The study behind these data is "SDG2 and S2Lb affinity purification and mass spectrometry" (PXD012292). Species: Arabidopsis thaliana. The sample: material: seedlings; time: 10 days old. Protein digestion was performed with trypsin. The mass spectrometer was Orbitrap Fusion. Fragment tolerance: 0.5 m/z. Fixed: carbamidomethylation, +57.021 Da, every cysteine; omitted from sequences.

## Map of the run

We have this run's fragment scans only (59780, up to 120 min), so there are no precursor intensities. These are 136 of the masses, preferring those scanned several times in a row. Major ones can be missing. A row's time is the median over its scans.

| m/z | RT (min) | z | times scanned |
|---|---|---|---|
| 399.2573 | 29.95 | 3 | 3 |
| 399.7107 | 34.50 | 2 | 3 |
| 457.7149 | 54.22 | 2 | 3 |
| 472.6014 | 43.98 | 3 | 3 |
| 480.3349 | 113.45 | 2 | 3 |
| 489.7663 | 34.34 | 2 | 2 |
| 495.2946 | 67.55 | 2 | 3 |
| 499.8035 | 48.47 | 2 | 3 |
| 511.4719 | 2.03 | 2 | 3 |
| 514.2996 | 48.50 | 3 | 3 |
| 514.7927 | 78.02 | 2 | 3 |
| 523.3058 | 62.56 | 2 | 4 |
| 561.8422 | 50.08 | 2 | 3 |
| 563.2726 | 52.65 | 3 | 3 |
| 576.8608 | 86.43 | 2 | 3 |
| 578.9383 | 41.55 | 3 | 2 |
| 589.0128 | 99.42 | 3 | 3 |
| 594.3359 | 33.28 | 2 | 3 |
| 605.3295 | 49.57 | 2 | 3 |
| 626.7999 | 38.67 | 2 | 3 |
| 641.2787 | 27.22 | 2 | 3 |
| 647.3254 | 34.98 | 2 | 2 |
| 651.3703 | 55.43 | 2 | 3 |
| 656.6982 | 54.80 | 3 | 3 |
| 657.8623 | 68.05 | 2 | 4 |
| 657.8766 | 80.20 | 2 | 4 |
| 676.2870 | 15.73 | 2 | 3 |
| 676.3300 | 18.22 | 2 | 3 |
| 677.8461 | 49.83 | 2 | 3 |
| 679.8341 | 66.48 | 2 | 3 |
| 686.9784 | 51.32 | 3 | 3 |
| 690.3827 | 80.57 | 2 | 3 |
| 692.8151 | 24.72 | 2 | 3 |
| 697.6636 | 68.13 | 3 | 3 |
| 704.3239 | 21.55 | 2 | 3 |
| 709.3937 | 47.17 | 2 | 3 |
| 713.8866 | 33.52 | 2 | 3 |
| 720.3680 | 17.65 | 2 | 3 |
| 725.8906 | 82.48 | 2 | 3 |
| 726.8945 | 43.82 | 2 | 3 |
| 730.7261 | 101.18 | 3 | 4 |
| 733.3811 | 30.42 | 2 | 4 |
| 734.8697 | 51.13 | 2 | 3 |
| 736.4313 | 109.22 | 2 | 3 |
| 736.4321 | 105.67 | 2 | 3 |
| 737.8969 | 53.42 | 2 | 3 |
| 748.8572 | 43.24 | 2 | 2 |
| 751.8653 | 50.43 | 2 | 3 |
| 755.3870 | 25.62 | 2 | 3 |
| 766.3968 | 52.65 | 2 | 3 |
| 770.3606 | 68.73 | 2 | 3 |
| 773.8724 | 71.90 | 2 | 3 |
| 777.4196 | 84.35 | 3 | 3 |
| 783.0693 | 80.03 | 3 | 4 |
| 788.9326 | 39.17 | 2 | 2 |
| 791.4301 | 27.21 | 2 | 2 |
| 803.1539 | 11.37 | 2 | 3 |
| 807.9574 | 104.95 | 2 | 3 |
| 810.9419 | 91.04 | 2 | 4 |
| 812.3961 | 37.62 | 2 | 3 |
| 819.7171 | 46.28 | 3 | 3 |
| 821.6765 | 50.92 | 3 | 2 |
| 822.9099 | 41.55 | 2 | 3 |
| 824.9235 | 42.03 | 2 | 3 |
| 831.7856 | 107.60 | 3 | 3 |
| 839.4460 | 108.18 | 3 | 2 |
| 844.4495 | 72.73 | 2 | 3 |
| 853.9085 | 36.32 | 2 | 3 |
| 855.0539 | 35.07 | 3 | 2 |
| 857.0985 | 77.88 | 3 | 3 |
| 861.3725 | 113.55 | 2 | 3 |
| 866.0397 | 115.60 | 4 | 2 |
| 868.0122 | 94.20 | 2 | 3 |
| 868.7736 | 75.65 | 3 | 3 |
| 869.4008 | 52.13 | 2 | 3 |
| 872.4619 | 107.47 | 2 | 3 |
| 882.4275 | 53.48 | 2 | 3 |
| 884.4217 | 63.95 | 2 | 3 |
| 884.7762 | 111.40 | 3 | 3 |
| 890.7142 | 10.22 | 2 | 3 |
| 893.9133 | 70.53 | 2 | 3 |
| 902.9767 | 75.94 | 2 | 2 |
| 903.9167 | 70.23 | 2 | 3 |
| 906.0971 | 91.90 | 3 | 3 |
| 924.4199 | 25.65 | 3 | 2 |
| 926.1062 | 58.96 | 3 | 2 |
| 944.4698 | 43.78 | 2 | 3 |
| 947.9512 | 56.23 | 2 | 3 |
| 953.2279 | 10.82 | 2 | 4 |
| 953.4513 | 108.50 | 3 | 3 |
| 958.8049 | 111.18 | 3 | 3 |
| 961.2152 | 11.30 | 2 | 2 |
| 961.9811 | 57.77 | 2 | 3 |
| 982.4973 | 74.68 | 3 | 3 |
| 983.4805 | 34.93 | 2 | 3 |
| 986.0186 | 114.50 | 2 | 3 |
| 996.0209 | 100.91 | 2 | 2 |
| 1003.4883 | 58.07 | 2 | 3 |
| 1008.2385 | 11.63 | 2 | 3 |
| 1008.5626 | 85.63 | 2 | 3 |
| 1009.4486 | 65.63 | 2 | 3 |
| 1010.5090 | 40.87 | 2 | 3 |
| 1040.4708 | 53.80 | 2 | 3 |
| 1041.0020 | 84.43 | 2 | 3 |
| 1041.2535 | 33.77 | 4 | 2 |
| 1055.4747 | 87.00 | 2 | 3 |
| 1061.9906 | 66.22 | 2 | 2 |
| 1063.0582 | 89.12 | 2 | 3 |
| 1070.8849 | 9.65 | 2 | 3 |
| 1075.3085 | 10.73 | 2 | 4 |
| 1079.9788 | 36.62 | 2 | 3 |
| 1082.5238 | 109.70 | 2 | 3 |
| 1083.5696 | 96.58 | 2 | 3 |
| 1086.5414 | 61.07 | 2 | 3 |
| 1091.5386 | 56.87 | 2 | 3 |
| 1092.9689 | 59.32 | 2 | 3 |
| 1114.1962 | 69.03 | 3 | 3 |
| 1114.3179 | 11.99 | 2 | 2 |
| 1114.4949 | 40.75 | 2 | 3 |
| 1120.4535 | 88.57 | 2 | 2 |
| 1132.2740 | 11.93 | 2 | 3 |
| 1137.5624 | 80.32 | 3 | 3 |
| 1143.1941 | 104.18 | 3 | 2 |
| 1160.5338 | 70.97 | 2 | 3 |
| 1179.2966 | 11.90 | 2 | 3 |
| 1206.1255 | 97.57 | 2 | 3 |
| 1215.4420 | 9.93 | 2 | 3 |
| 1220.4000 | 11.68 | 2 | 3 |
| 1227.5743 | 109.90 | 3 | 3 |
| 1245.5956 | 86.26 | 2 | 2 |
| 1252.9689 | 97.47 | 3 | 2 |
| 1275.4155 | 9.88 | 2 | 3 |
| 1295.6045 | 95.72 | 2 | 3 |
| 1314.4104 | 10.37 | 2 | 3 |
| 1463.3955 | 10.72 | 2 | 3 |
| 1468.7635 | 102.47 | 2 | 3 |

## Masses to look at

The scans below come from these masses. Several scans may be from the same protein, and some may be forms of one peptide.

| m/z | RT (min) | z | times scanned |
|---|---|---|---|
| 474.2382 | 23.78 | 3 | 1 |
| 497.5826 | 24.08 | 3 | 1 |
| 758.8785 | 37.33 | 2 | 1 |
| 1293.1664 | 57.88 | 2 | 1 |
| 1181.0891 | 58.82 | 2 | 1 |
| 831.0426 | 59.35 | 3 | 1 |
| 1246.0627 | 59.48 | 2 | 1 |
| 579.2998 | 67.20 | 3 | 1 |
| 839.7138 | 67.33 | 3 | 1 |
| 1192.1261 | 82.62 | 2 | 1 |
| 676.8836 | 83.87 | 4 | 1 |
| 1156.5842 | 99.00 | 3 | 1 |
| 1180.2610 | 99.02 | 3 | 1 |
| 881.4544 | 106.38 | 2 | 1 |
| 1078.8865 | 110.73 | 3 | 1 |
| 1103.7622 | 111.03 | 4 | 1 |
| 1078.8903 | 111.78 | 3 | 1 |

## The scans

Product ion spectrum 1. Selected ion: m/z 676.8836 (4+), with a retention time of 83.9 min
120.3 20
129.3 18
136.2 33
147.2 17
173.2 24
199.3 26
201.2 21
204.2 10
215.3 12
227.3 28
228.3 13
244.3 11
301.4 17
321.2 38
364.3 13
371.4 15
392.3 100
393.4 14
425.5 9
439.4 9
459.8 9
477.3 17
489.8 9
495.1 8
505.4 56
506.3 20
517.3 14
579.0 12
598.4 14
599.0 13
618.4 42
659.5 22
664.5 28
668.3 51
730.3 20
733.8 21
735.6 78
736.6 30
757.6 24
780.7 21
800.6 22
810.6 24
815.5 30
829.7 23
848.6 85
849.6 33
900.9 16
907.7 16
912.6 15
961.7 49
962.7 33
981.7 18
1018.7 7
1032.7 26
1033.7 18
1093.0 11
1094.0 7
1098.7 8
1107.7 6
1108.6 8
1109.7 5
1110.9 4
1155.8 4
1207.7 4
Hits: no reliable match

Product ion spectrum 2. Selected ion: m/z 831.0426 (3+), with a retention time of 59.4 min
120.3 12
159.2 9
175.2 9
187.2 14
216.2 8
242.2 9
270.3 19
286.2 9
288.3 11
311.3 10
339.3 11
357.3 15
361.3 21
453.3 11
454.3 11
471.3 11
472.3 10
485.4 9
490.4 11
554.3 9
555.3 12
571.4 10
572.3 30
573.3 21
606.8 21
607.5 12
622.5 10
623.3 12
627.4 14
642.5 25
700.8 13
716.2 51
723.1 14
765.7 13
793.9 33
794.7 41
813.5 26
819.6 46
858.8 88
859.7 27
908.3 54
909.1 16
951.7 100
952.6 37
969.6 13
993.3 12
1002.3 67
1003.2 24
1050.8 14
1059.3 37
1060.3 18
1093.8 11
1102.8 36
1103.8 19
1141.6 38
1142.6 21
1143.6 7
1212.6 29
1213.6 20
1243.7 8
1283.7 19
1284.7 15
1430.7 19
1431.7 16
Hits:
- EGTSNTSVEGVFAAGDVQDHEWR (0.99)
From: NADPH-dependent thioredoxin reductase 3 (NTRC, O22229)
What each peak is: 175.2 y1, 361.3 y2, 490.4 y3, 627.4 y4, 969.6 y7, 485.4 y7²⁺, 1141.6 y9, 571.4 y9²⁺, 1212.6 y10, 1283.7 y11, 642.5 y11²⁺, 1430.7 y12, 716.2 y12²⁺, 765.7 y13²⁺, 793.9 y14²⁺, 858.8 y15²⁺, 908.3 y16²⁺, 951.7 y17²⁺, 1002.3 y18²⁺, 1059.3 y19²⁺, 1102.8 y20²⁺, 187.2 b2, 288.3 b3, 339.3 b7²⁺, 453.3 b9²⁺, 270.3 b3-H2O, 357.3 b4-H2O, 471.3 b5-H2O, 572.3 b6-H2O, 120.3 imm. F, 159.2 imm. W, 1142.6 y9 13C, 1213.6 y10 13C, 1284.7 y11 13C, 1431.7 y12 13C

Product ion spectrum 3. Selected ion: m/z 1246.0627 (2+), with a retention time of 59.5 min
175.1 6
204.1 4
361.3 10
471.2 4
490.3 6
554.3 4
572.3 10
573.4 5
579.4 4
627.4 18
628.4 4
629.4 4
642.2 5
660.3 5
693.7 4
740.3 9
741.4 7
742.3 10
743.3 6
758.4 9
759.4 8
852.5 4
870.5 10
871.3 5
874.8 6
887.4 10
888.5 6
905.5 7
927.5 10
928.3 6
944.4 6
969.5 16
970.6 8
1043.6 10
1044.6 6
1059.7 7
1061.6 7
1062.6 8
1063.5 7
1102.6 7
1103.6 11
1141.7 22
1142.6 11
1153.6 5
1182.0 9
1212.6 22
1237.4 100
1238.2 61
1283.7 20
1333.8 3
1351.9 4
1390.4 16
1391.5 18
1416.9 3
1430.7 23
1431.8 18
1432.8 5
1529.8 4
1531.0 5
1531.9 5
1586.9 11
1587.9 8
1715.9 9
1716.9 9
The same neutral mass as scan 2, at another charge and at about the same time. Shared peaks include that scan's y3, y4, y7, y9, y10, y11, y12 and y20²⁺.
Hits:
- EGTSNTSVEGVFAAGDVQDHEWR (0.99)
From: NADPH-dependent thioredoxin reductase 3 (NTRC, O22229)
What each peak is: 175.1 y1, 361.3 y2, 490.3 y3, 627.4 y4, 742.3 y5, 870.5 y6, 969.5 y7, 1141.7 y9, 1212.6 y10, 1283.7 y11, 1430.7 y12, 1529.8 y13, 1586.9 y14, 1715.9 y15, 1102.6 y20²⁺, 1182.0 y22²⁺, 905.5 b9, 1061.6 b11, 852.5 y6-H2O, 471.2 b5-H2O, 572.3 b6-H2O, 660.3 b7-NH3, 758.4 b8-H2O, 887.4 b9-H2O, 944.4 b10-H2O, 1043.6 b11-H2O, 1333.8 b14-NH3, 1237.4 p-H2O²⁺, 628.4 y4 13C, 743.3 y5 13C, 871.3 y6 13C, 970.6 y7 13C, 1142.6 y9 13C, 1431.8 y12 13C, 1587.9 y14 13C, 1716.9 y15 13C

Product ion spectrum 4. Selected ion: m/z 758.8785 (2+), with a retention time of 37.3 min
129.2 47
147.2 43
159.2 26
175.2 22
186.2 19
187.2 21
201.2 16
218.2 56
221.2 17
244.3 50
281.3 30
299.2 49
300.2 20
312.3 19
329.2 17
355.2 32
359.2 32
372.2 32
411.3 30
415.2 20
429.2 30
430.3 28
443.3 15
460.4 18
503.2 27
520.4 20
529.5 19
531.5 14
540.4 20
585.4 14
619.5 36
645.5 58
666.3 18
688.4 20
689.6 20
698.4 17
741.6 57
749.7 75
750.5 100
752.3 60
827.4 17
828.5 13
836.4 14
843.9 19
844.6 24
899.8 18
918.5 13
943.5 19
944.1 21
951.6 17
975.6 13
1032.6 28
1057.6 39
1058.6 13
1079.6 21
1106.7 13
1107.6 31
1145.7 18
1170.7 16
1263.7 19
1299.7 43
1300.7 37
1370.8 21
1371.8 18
Hits:
- [Delta:H(2)C(2)]-RLDTGEETELEAK (0.35)
- anything else (0.65)
From: NADPH-dependent thioredoxin reductase 3 (NTRC, O22229), if the peptide is right
What each peak is: 147.2 y1, 218.2 y2, 460.4 y4, 503.2 y9²⁺, 1106.7 y10, 411.3 b3, 698.4 b6, 827.4 b7, 1057.6 b9, 529.5 b9²⁺, 1170.7 b10, 1299.7 b11, 1370.8 b12, 129.2 y1-H2O, 201.2 y2-NH3, 329.2 y3-H2O, 443.3 y4-NH3, 749.7 p-H2O²⁺, 1058.6 b9 13C, 1300.7 b11 13C, 1371.8 b12 13C

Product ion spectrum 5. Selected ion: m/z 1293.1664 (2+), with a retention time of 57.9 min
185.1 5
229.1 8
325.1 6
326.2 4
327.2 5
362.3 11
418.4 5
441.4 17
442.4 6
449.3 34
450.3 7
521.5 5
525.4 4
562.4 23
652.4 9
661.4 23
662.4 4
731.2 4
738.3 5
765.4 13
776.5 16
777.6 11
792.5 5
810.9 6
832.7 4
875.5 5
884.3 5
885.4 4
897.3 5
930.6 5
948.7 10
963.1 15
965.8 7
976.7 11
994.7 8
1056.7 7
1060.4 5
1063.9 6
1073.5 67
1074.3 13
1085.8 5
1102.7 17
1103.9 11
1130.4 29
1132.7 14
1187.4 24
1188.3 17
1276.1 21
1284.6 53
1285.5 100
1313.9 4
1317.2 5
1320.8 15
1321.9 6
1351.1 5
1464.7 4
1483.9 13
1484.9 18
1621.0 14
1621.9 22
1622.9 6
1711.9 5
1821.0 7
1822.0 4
Hits:
- VINNPNITVHYNTETVDVLSNTK (0.99)
From: NADPH-dependent thioredoxin reductase 3 (NTRC, O22229)
What each peak is: 362.3 y3, 449.3 y4, 562.4 y5, 661.4 y6, 776.5 y7, 875.5 y8, 976.7 y9, 1320.8 y12, 1483.9 y13, 1621.0 y14, 1821.0 y16, 1073.5 y19²⁺, 1130.4 y20²⁺, 1187.4 y21²⁺, 327.2 b3, 441.4 b4, 652.4 b6, 765.4 b7, 965.8 b9, 1102.7 b10, 963.1 b17²⁺, 521.5 b5-NH3, 948.7 b9-NH3, 1085.8 b10-NH3, 185.1 a2, 1284.6 p-H2O²⁺, 442.4 b4 13C, 450.3 y4 13C, 662.4 y6 13C, 1103.9 b10 13C, 1321.9 y12 13C, 1822.0 y16 13C

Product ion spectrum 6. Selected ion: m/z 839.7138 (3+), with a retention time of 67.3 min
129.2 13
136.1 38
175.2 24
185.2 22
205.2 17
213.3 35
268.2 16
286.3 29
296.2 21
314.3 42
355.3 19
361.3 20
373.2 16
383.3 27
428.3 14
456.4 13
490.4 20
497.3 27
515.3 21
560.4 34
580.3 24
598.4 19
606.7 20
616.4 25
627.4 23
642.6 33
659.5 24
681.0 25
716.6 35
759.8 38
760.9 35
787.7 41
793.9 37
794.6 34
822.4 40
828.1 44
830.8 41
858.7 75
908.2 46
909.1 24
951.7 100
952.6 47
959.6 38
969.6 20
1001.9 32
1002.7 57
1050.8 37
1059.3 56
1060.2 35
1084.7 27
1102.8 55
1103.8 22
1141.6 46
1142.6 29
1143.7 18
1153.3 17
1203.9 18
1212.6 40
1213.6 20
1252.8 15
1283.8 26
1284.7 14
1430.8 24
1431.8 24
Compared with scan 3, the neutral mass is about 26.01 Da heavier. The peaks in common include scan 3's y3, y4, y7, y9, y10, y11, y12 and y20²⁺.
Hits:
- [Delta:H(2)C(2)]-EGTSNTSVEGVFAAGDVQDHEWR (0.85)
- anything else (0.15)
From: NADPH-dependent thioredoxin reductase 3 (NTRC, O22229)
What each peak is: 175.2 y1, 361.3 y2, 490.4 y3, 627.4 y4, 969.6 y7, 1084.7 y8, 1141.6 y9, 1212.6 y10, 1283.8 y11, 642.6 y11²⁺, 1430.8 y12, 793.9 y14²⁺, 858.7 y15²⁺, 908.2 y16²⁺, 951.7 y17²⁺, 1001.9 y18²⁺, 1059.3 y19²⁺, 1102.8 y20²⁺, 1153.3 y21²⁺, 213.3 b2, 314.3 b3, 515.3 b5, 616.4 b6, 296.2 b3-H2O, 383.3 b4-H2O, 497.3 b5-H2O, 598.4 b6-H2O, 185.2 a2, 286.3 a3, 373.2 a4, 1142.6 y9 13C, 1213.6 y10 13C, 1284.7 y11 13C, 1431.8 y12 13C

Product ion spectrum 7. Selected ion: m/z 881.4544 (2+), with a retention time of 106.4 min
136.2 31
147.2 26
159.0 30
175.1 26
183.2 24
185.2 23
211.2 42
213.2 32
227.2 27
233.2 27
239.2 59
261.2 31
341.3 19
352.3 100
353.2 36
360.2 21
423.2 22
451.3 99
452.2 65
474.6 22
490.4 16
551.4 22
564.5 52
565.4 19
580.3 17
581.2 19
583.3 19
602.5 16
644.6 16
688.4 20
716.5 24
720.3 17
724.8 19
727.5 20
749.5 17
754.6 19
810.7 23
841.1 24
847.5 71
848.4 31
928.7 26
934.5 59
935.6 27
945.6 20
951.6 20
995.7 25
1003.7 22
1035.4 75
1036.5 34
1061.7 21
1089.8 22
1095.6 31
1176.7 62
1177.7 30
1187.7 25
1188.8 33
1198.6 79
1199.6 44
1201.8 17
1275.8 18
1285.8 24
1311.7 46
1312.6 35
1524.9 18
Hits:
- [Delta:H(2)C(2)]-VILVLYTSPTCGPCR (0.85)
- anything else (0.15)
From: NADPH-dependent thioredoxin reductase 3 (NTRC, O22229)
What each peak is: 175.1 y1, 847.5 y7, 934.5 y8, 1035.4 y9, 1198.6 y10, 1311.7 y11, 239.2 b2, 352.3 b3, 451.3 b4, 564.5 b5, 727.5 b6, 211.2 a2, 136.2 imm. Y, 565.4 b5 13C, 848.4 y7 13C, 935.6 y8 13C, 1036.5 y9 13C, 1199.6 y10 13C, 1312.6 y11 13C

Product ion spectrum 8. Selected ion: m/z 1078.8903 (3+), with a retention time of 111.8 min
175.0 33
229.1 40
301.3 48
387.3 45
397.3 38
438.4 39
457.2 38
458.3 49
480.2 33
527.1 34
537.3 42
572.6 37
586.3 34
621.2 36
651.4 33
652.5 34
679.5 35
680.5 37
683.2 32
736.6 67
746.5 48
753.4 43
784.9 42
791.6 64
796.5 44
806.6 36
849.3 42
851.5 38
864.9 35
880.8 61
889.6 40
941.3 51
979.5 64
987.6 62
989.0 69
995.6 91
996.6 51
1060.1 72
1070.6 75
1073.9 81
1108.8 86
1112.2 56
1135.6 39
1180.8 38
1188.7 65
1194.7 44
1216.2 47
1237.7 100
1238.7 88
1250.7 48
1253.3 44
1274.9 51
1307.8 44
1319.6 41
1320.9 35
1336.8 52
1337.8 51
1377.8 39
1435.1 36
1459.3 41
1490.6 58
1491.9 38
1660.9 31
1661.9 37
Hits:
- GLFYGIGHSPNSQLLEGQVELDSSGYVLVR (0.90)
From: NADPH-dependent thioredoxin reductase 3 (NTRC, O22229)
What each peak is: 387.3 y3, 995.6 y9, 1108.8 y10, 1237.7 y11, 1336.8 y12, 1377.8 y26²⁺, 1459.3 y27²⁺, 1060.1 y29³⁺, 651.4 b6, 572.6 b11²⁺, 736.6 b14²⁺, 996.6 y9 13C, 1238.7 y11 13C, 1337.8 y12 13C

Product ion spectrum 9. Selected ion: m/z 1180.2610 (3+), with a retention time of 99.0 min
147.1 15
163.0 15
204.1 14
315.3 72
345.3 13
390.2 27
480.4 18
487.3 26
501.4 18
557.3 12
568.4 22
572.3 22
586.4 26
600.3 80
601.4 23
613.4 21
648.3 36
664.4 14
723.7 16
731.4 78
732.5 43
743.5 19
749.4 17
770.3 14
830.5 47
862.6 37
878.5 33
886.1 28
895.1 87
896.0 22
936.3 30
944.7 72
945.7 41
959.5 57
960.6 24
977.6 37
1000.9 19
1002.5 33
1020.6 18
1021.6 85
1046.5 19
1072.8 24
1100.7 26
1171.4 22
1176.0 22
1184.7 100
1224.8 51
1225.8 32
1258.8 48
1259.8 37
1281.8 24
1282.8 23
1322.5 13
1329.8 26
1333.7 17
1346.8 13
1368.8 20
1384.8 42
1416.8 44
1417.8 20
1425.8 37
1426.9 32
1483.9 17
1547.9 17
Hits:
- ATANSPSSSSSGGEIIENVVIIGSGPAGYTAAIYAAR (0.90)
From: NADPH-dependent thioredoxin reductase 3 (NTRC, O22229)
What each peak is: 480.4 y4, 664.4 y6, 1224.8 y12, 1368.8 y14, 1425.8 y15, 770.3 y16²⁺, 1547.9 y32²⁺, 977.6 b11, 1333.7 b15, 895.1 b19²⁺, 944.7 b20²⁺, 1000.9 b21²⁺, 959.5 b11-H2O, 886.1 b19-H2O²⁺, 1281.8 y13 or y26²⁺, 960.6 b11-H2O 13C, 1225.8 y12 13C, 1426.9 y15 13C

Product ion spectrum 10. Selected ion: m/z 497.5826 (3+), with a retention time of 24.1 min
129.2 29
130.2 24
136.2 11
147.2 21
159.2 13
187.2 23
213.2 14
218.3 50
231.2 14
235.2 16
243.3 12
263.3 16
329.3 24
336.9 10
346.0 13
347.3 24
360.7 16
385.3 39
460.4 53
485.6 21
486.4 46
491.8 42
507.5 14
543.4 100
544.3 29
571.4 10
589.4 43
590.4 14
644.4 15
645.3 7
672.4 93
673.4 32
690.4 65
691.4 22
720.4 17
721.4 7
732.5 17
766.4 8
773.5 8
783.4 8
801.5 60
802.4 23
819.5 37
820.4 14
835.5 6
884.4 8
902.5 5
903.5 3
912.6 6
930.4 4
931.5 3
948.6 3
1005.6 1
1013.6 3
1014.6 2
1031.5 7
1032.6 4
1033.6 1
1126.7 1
Hits:
- RLDTGEETELEAK (0.99)
From: NADPH-dependent thioredoxin reductase 3 (NTRC, O22229)
What each peak is: 147.2 y1, 218.3 y2, 347.3 y3, 460.4 y4, 589.4 y5, 690.4 y6, 346.0 y6²⁺, 819.5 y7, 948.6 y8, 1005.6 y9, 385.3 b3, 486.4 b4, 543.4 b5, 672.4 b6, 801.5 b7, 902.5 b8, 1031.5 b9, 329.3 y3-H2O, 571.4 y5-H2O, 783.4 b7-H2O, 1013.6 b9-H2O, 507.5 b9-H2O²⁺, 1126.7 b10-H2O, 129.2 a1 or y1-H2O, 336.9 b6²⁺ or y6-H2O²⁺, 491.8 p-H2O³⁺, 544.3 b5 13C, 590.4 y5 13C, 673.4 b6 13C, 691.4 y6 13C, 802.4 b7 13C, 820.4 y7 13C, 903.5 b8 13C, 1032.6 b9 13C

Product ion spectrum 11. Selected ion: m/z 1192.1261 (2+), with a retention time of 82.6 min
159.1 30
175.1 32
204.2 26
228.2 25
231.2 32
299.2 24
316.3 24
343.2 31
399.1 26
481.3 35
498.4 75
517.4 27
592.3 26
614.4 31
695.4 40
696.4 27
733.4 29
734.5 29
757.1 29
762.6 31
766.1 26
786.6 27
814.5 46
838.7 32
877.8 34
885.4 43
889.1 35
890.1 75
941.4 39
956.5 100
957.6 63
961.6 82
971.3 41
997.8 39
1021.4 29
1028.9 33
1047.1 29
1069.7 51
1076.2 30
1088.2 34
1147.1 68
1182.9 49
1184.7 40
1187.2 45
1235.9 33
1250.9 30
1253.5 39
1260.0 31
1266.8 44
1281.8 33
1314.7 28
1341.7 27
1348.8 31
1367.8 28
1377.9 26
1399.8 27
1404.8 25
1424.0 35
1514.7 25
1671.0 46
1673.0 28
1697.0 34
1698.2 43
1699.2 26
Hits:
- ALNTVDVGGESSALIAAGGSDPILR (0.99)
From: Ribosome biogenesis protein WDR12 homolog (WDR12, Q9LF27)
What each peak is: 175.1 y1, 498.4 y4, 814.5 y8, 1069.7 y11, 592.3 y12²⁺, 1671.0 y18, 299.2 b3, 614.4 b6, 1314.7 b14, 481.3 b5-H2O, 695.4 b7-H2O, 1399.8 a15, 885.4 y9 or y19²⁺, 956.5 y10 or b10

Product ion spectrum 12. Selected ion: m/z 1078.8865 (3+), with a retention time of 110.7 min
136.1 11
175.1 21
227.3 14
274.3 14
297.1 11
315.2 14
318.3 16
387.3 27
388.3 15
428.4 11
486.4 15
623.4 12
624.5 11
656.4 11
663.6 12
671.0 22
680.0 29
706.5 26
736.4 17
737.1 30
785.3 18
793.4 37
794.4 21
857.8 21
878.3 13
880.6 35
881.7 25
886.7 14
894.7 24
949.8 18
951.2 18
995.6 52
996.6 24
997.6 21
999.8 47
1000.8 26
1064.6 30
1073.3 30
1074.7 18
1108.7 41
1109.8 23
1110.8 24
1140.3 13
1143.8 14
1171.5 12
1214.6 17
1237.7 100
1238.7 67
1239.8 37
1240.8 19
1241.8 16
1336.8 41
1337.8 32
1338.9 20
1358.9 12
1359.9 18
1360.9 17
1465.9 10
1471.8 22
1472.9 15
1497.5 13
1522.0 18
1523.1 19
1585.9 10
The same precursor as scan 8. Recurring here: scan 8's b14²⁺, y3, y9, y10, y11 and y12.
Hits:
- GLFYGIGHSPNSQLLEGQVELDSSGYVLVR (0.99)
From: NADPH-dependent thioredoxin reductase 3 (NTRC, O22229)
What each peak is: 175.1 y1, 274.3 y2, 387.3 y3, 486.4 y4, 706.5 y6, 880.6 y8, 995.6 y9, 1108.7 y10, 1237.7 y11, 1336.8 y12, 318.3 b3, 680.0 b13²⁺, 1471.8 b14, 736.4 b14²⁺, 857.8 b16²⁺, 999.8 b19²⁺, 623.4 a6, 793.4 b15²⁺ or y7, 1522.0 y14 or b29-H2O²⁺, 1073.3 p-H2O³⁺, 136.1 imm. Y, 881.7 y8 13C, 996.6 y9 13C, 1109.8 y10 13C, 1238.7 y11 13C, 1337.8 y12 13C, 1472.9 b14 13C

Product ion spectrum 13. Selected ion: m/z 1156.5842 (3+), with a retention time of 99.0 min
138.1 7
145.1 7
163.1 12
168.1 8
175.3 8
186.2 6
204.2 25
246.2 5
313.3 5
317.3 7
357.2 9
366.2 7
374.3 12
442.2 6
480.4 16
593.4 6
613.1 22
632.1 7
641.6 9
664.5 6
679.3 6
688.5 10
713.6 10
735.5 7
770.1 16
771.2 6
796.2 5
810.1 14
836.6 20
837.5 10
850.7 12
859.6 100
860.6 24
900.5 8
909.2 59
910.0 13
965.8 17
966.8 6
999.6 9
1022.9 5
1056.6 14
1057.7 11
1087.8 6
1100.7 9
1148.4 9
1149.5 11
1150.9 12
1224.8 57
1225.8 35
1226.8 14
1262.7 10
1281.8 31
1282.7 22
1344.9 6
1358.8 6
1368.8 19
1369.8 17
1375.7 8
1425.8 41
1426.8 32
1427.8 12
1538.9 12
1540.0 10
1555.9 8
Compared with scan 9, the neutral mass is about 71.03 Da lighter. Recurring here: scan 9's y4, y6, y14, y15 and y16²⁺. Shifted by that mass, divided by the ion's charge: that scan's b15 to 1262.7 (b14 here), b19²⁺ to 859.6 (b18²⁺ here), b20²⁺ to 909.2 (b19²⁺ here), b21²⁺ to 965.8 (b20²⁺ here).
Hits:
- TANSPSSSSSGGEIIENVVIIGSGPAGYTAAIYAAR (0.99)
From: NADPH-dependent thioredoxin reductase 3 (NTRC, O22229)
What each peak is: 175.3 y1, 246.2 y2, 317.3 y3, 480.4 y4, 593.4 y5, 664.5 y6, 735.5 y7, 836.6 y8, 999.6 y9, 1056.6 y10, 613.1 y12²⁺, 1281.8 y13, 641.6 y13²⁺, 1368.8 y14, 1425.8 y15, 713.6 y15²⁺, 1538.9 y16, 770.1 y16²⁺, 374.3 b4, 1149.5 b13, 1262.7 b14, 1375.7 b15, 688.5 b15²⁺, 810.1 b17²⁺, 859.6 b18²⁺, 909.2 b19²⁺, 965.8 b20²⁺, 357.2 b4-NH3, 850.7 b18-H2O²⁺, 145.1 a2, 1224.8 y12 or y24²⁺, 1150.9 p-H2O³⁺, 837.5 y8 13C, 1057.7 y10 13C, 1282.7 y13 13C, 1369.8 y14 13C, 1426.8 y15 13C, 1540.0 y16 13C

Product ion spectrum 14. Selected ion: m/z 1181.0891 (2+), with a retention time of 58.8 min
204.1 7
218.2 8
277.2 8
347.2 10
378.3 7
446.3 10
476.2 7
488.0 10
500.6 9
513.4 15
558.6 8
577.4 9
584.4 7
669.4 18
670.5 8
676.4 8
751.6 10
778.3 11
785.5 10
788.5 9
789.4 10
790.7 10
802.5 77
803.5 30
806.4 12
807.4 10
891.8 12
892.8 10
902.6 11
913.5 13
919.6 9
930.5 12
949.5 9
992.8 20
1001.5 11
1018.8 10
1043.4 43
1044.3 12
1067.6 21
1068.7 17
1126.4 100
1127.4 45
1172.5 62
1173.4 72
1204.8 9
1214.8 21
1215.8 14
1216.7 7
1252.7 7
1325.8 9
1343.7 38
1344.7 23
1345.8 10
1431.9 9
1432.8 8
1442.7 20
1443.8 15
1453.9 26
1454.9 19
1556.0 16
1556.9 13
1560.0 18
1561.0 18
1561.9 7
Hits:
- YLTSNNLLVEFHQPQTEEAK (0.99)
From: NADPH-dependent thioredoxin reductase 3 (NTRC, O22229)
What each peak is: 218.2 y2, 347.2 y3, 476.2 y4, 577.4 y5, 802.5 y7, 930.5 y8, 1067.6 y9, 1214.8 y10, 1343.7 y11, 1442.7 y12, 1556.0 y13, 992.8 y17²⁺, 1043.4 y18²⁺, 277.2 b2, 378.3 b3, 806.4 b7, 919.6 b8, 1018.8 b9, 1431.9 b12, 1560.0 b13, 785.5 y7-NH3, 913.5 y8-NH3, 676.4 b6-NH3, 788.5 b7-H2O, 789.4 b7-NH3, 902.6 b8-NH3, 1001.5 b9-NH3, 1172.5 p-H2O²⁺, 803.5 y7 13C, 1068.7 y9 13C, 1215.8 y10 13C, 1344.7 y11 13C, 1432.8 b12 13C, 1443.8 y12 13C, 1556.9 y13 13C, 1561.0 b13 13C

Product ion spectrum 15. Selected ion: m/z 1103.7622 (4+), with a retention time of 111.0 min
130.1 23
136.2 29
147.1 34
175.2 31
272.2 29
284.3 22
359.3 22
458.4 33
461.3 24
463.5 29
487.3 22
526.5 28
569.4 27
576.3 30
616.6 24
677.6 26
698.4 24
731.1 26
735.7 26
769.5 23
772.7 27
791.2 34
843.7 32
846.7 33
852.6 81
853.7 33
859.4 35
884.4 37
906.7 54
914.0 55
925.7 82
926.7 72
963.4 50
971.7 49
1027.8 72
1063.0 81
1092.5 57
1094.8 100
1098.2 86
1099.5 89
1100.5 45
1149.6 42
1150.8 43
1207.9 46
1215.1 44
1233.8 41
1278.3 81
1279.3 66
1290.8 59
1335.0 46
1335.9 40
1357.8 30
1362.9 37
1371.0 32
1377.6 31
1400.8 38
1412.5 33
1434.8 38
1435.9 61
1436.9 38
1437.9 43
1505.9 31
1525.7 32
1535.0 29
Hits:
- VVDEYN[Deamidated]HDVHFVEIDIEEDQEIAEAAGIM[Oxidation]GTPCVQFFK with an M+1 precursor (0.45)
- VVDEYNHDVHFVEIDIEEDQEIAEAAGIM[Oxidation]GTPCVQFFK with an M+2 precursor (0.40)
- anything else (0.15)
The 1 Da shift has two readings: isotope or deamidation.
From: NADPH-dependent thioredoxin reductase 3 (NTRC, O22229)
What each peak is for the leading candidate: 147.1 y1, 569.4 y4, 925.7 y7, 463.5 y7²⁺, 1400.8 y12, 1357.8 y24²⁺, 487.3 b8²⁺, 963.4 b16²⁺, 1092.5 b18²⁺, 1335.0 b22²⁺, 1371.0 b23²⁺, 1535.0 b27²⁺, 130.1 y1-NH3, 136.2 imm. Y

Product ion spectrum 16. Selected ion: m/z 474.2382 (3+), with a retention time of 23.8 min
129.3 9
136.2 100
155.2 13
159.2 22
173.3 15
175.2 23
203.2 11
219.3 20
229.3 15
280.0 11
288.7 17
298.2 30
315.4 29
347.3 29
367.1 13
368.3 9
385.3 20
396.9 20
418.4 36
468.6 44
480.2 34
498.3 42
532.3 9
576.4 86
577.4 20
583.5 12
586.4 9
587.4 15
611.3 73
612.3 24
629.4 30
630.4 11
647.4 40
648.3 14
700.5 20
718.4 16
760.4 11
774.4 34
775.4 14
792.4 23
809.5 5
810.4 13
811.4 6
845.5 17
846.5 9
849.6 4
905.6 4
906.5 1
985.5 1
Hits:
- CHSIIYATGATAR (0.99)
From: NADPH-dependent thioredoxin reductase 3 (NTRC, O22229)
What each peak is: 175.2 y1, 347.3 y3, 418.4 y4, 576.4 y6, 288.7 y6²⁺, 647.4 y7, 810.4 y8, 298.2 b2, 385.3 b3, 498.3 b4, 611.3 b5, 774.4 b6, 845.5 b7, 315.4 y7-H2O²⁺, 396.9 y8-H2O²⁺, 905.6 y9-H2O, 367.1 b3-H2O, 480.2 b4-H2O, 985.5 b9-H2O, 468.6 p-H2O³⁺, 136.2 imm. Y, 577.4 y6 13C, 612.3 b5 13C, 648.3 y7 13C, 775.4 b6 13C, 811.4 y8 13C, 846.5 b7 13C, 906.5 y9-H2O 13C

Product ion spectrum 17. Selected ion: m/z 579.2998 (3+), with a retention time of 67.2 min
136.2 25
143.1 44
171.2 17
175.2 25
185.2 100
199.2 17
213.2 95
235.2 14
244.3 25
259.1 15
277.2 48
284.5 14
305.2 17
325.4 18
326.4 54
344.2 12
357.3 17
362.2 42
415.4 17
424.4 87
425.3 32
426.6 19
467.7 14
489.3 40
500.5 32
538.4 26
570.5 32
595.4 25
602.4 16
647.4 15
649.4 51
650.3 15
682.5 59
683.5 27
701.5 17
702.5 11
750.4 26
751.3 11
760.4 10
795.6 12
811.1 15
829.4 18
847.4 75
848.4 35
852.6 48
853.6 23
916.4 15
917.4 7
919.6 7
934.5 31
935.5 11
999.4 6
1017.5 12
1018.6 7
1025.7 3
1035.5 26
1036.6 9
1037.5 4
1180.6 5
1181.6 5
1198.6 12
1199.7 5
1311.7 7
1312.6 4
Compared with scan 7, the neutral mass is about 26.02 Da lighter. Recurring here: scan 7's y1, y7, y8, y9, y10 and y11. Shifted by that mass: scan 7's b2 to 213.2, b3 to 326.4, b5 to 538.4, b6 to 701.5.
Hits:
- VILVLYTSPTCGPCR (0.99)
From: NADPH-dependent thioredoxin reductase 3 (NTRC, O22229)
What each peak is: 175.2 y1, 489.3 y4, 649.4 y5, 325.4 y5²⁺, 750.4 y6, 847.4 y7, 424.4 y7²⁺, 934.5 y8, 467.7 y8²⁺, 1035.5 y9, 1198.6 y10, 1311.7 y11, 213.2 b2, 326.4 b3, 538.4 b5, 701.5 b6, 829.4 y7-H2O, 916.4 y8-H2O, 1017.5 y9-H2O, 1180.6 y10-H2O, 1181.6 y10-NH3, 647.4 y11-H2O²⁺, 185.2 a2, 415.4 y7-H2O²⁺ or y3-NH3, 136.2 imm. Y, 650.3 y5 13C, 751.3 y6 13C, 848.4 y7 13C, 935.5 y8 13C, 1018.6 y9-H2O 13C, 1036.6 y9 13C, 1199.7 y10 13C, 1312.6 y11 13C

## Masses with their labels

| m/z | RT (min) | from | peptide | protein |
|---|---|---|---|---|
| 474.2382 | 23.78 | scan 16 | CHSIIYATGATAR | NTRC |
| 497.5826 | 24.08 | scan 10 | RLDTGEETELEAK | NTRC |
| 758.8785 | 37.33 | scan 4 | [Delta:H(2)C(2)]-RLDTGEETELEAK (only a guess) | NTRC, if the peptide is right |
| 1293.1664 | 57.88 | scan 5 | VINNPNITVHYNTETVDVLSNTK | NTRC |
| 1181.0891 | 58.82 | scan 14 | YLTSNNLLVEFHQPQTEEAK | NTRC |
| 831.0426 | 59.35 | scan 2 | EGTSNTSVEGVFAAGDVQDHEWR | NTRC |
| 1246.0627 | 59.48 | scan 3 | EGTSNTSVEGVFAAGDVQDHEWR | NTRC |
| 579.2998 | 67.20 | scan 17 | VILVLYTSPTCGPCR | NTRC |
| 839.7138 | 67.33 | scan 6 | [Delta:H(2)C(2)]-EGTSNTSVEGVFAAGDVQDHEWR | NTRC |
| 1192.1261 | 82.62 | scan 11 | ALNTVDVGGESSALIAAGGSDPILR | WDR12 |
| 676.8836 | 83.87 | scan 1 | unlabelled | - |
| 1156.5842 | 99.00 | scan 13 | TANSPSSSSSGGEIIENVVIIGSGPAGYTAAIYAAR | NTRC |
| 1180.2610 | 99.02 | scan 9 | ATANSPSSSSSGGEIIENVVIIGSGPAGYTAAIYAAR | NTRC |
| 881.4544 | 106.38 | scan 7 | [Delta:H(2)C(2)]-VILVLYTSPTCGPCR | NTRC |
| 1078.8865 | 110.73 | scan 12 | GLFYGIGHSPNSQLLEGQVELDSSGYVLVR | NTRC |
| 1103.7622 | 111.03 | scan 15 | VVDEYN[Deamidated]HDVHFVEIDIEEDQEIAEAAGIM[Oxidation]GTPCVQFFK with an M+1 precursor (uncertain) | NTRC |
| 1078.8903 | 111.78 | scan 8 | GLFYGIGHSPNSQLLEGQVELDSSGYVLVR | NTRC |

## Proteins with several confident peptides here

- Scans 2, 3, 5, 6, 7, 8, 9, 10, 12, 13, 14, 15, 16 and 17: 10 peptides of NADPH-dependent thioredoxin reductase 3 (NTRC, O22229). These scans cover residues 68-104, 187-199, 274-296, 306-371, 390-409, 444-458 and 467-504 of its 529 residues. Scan 4 may belong here too.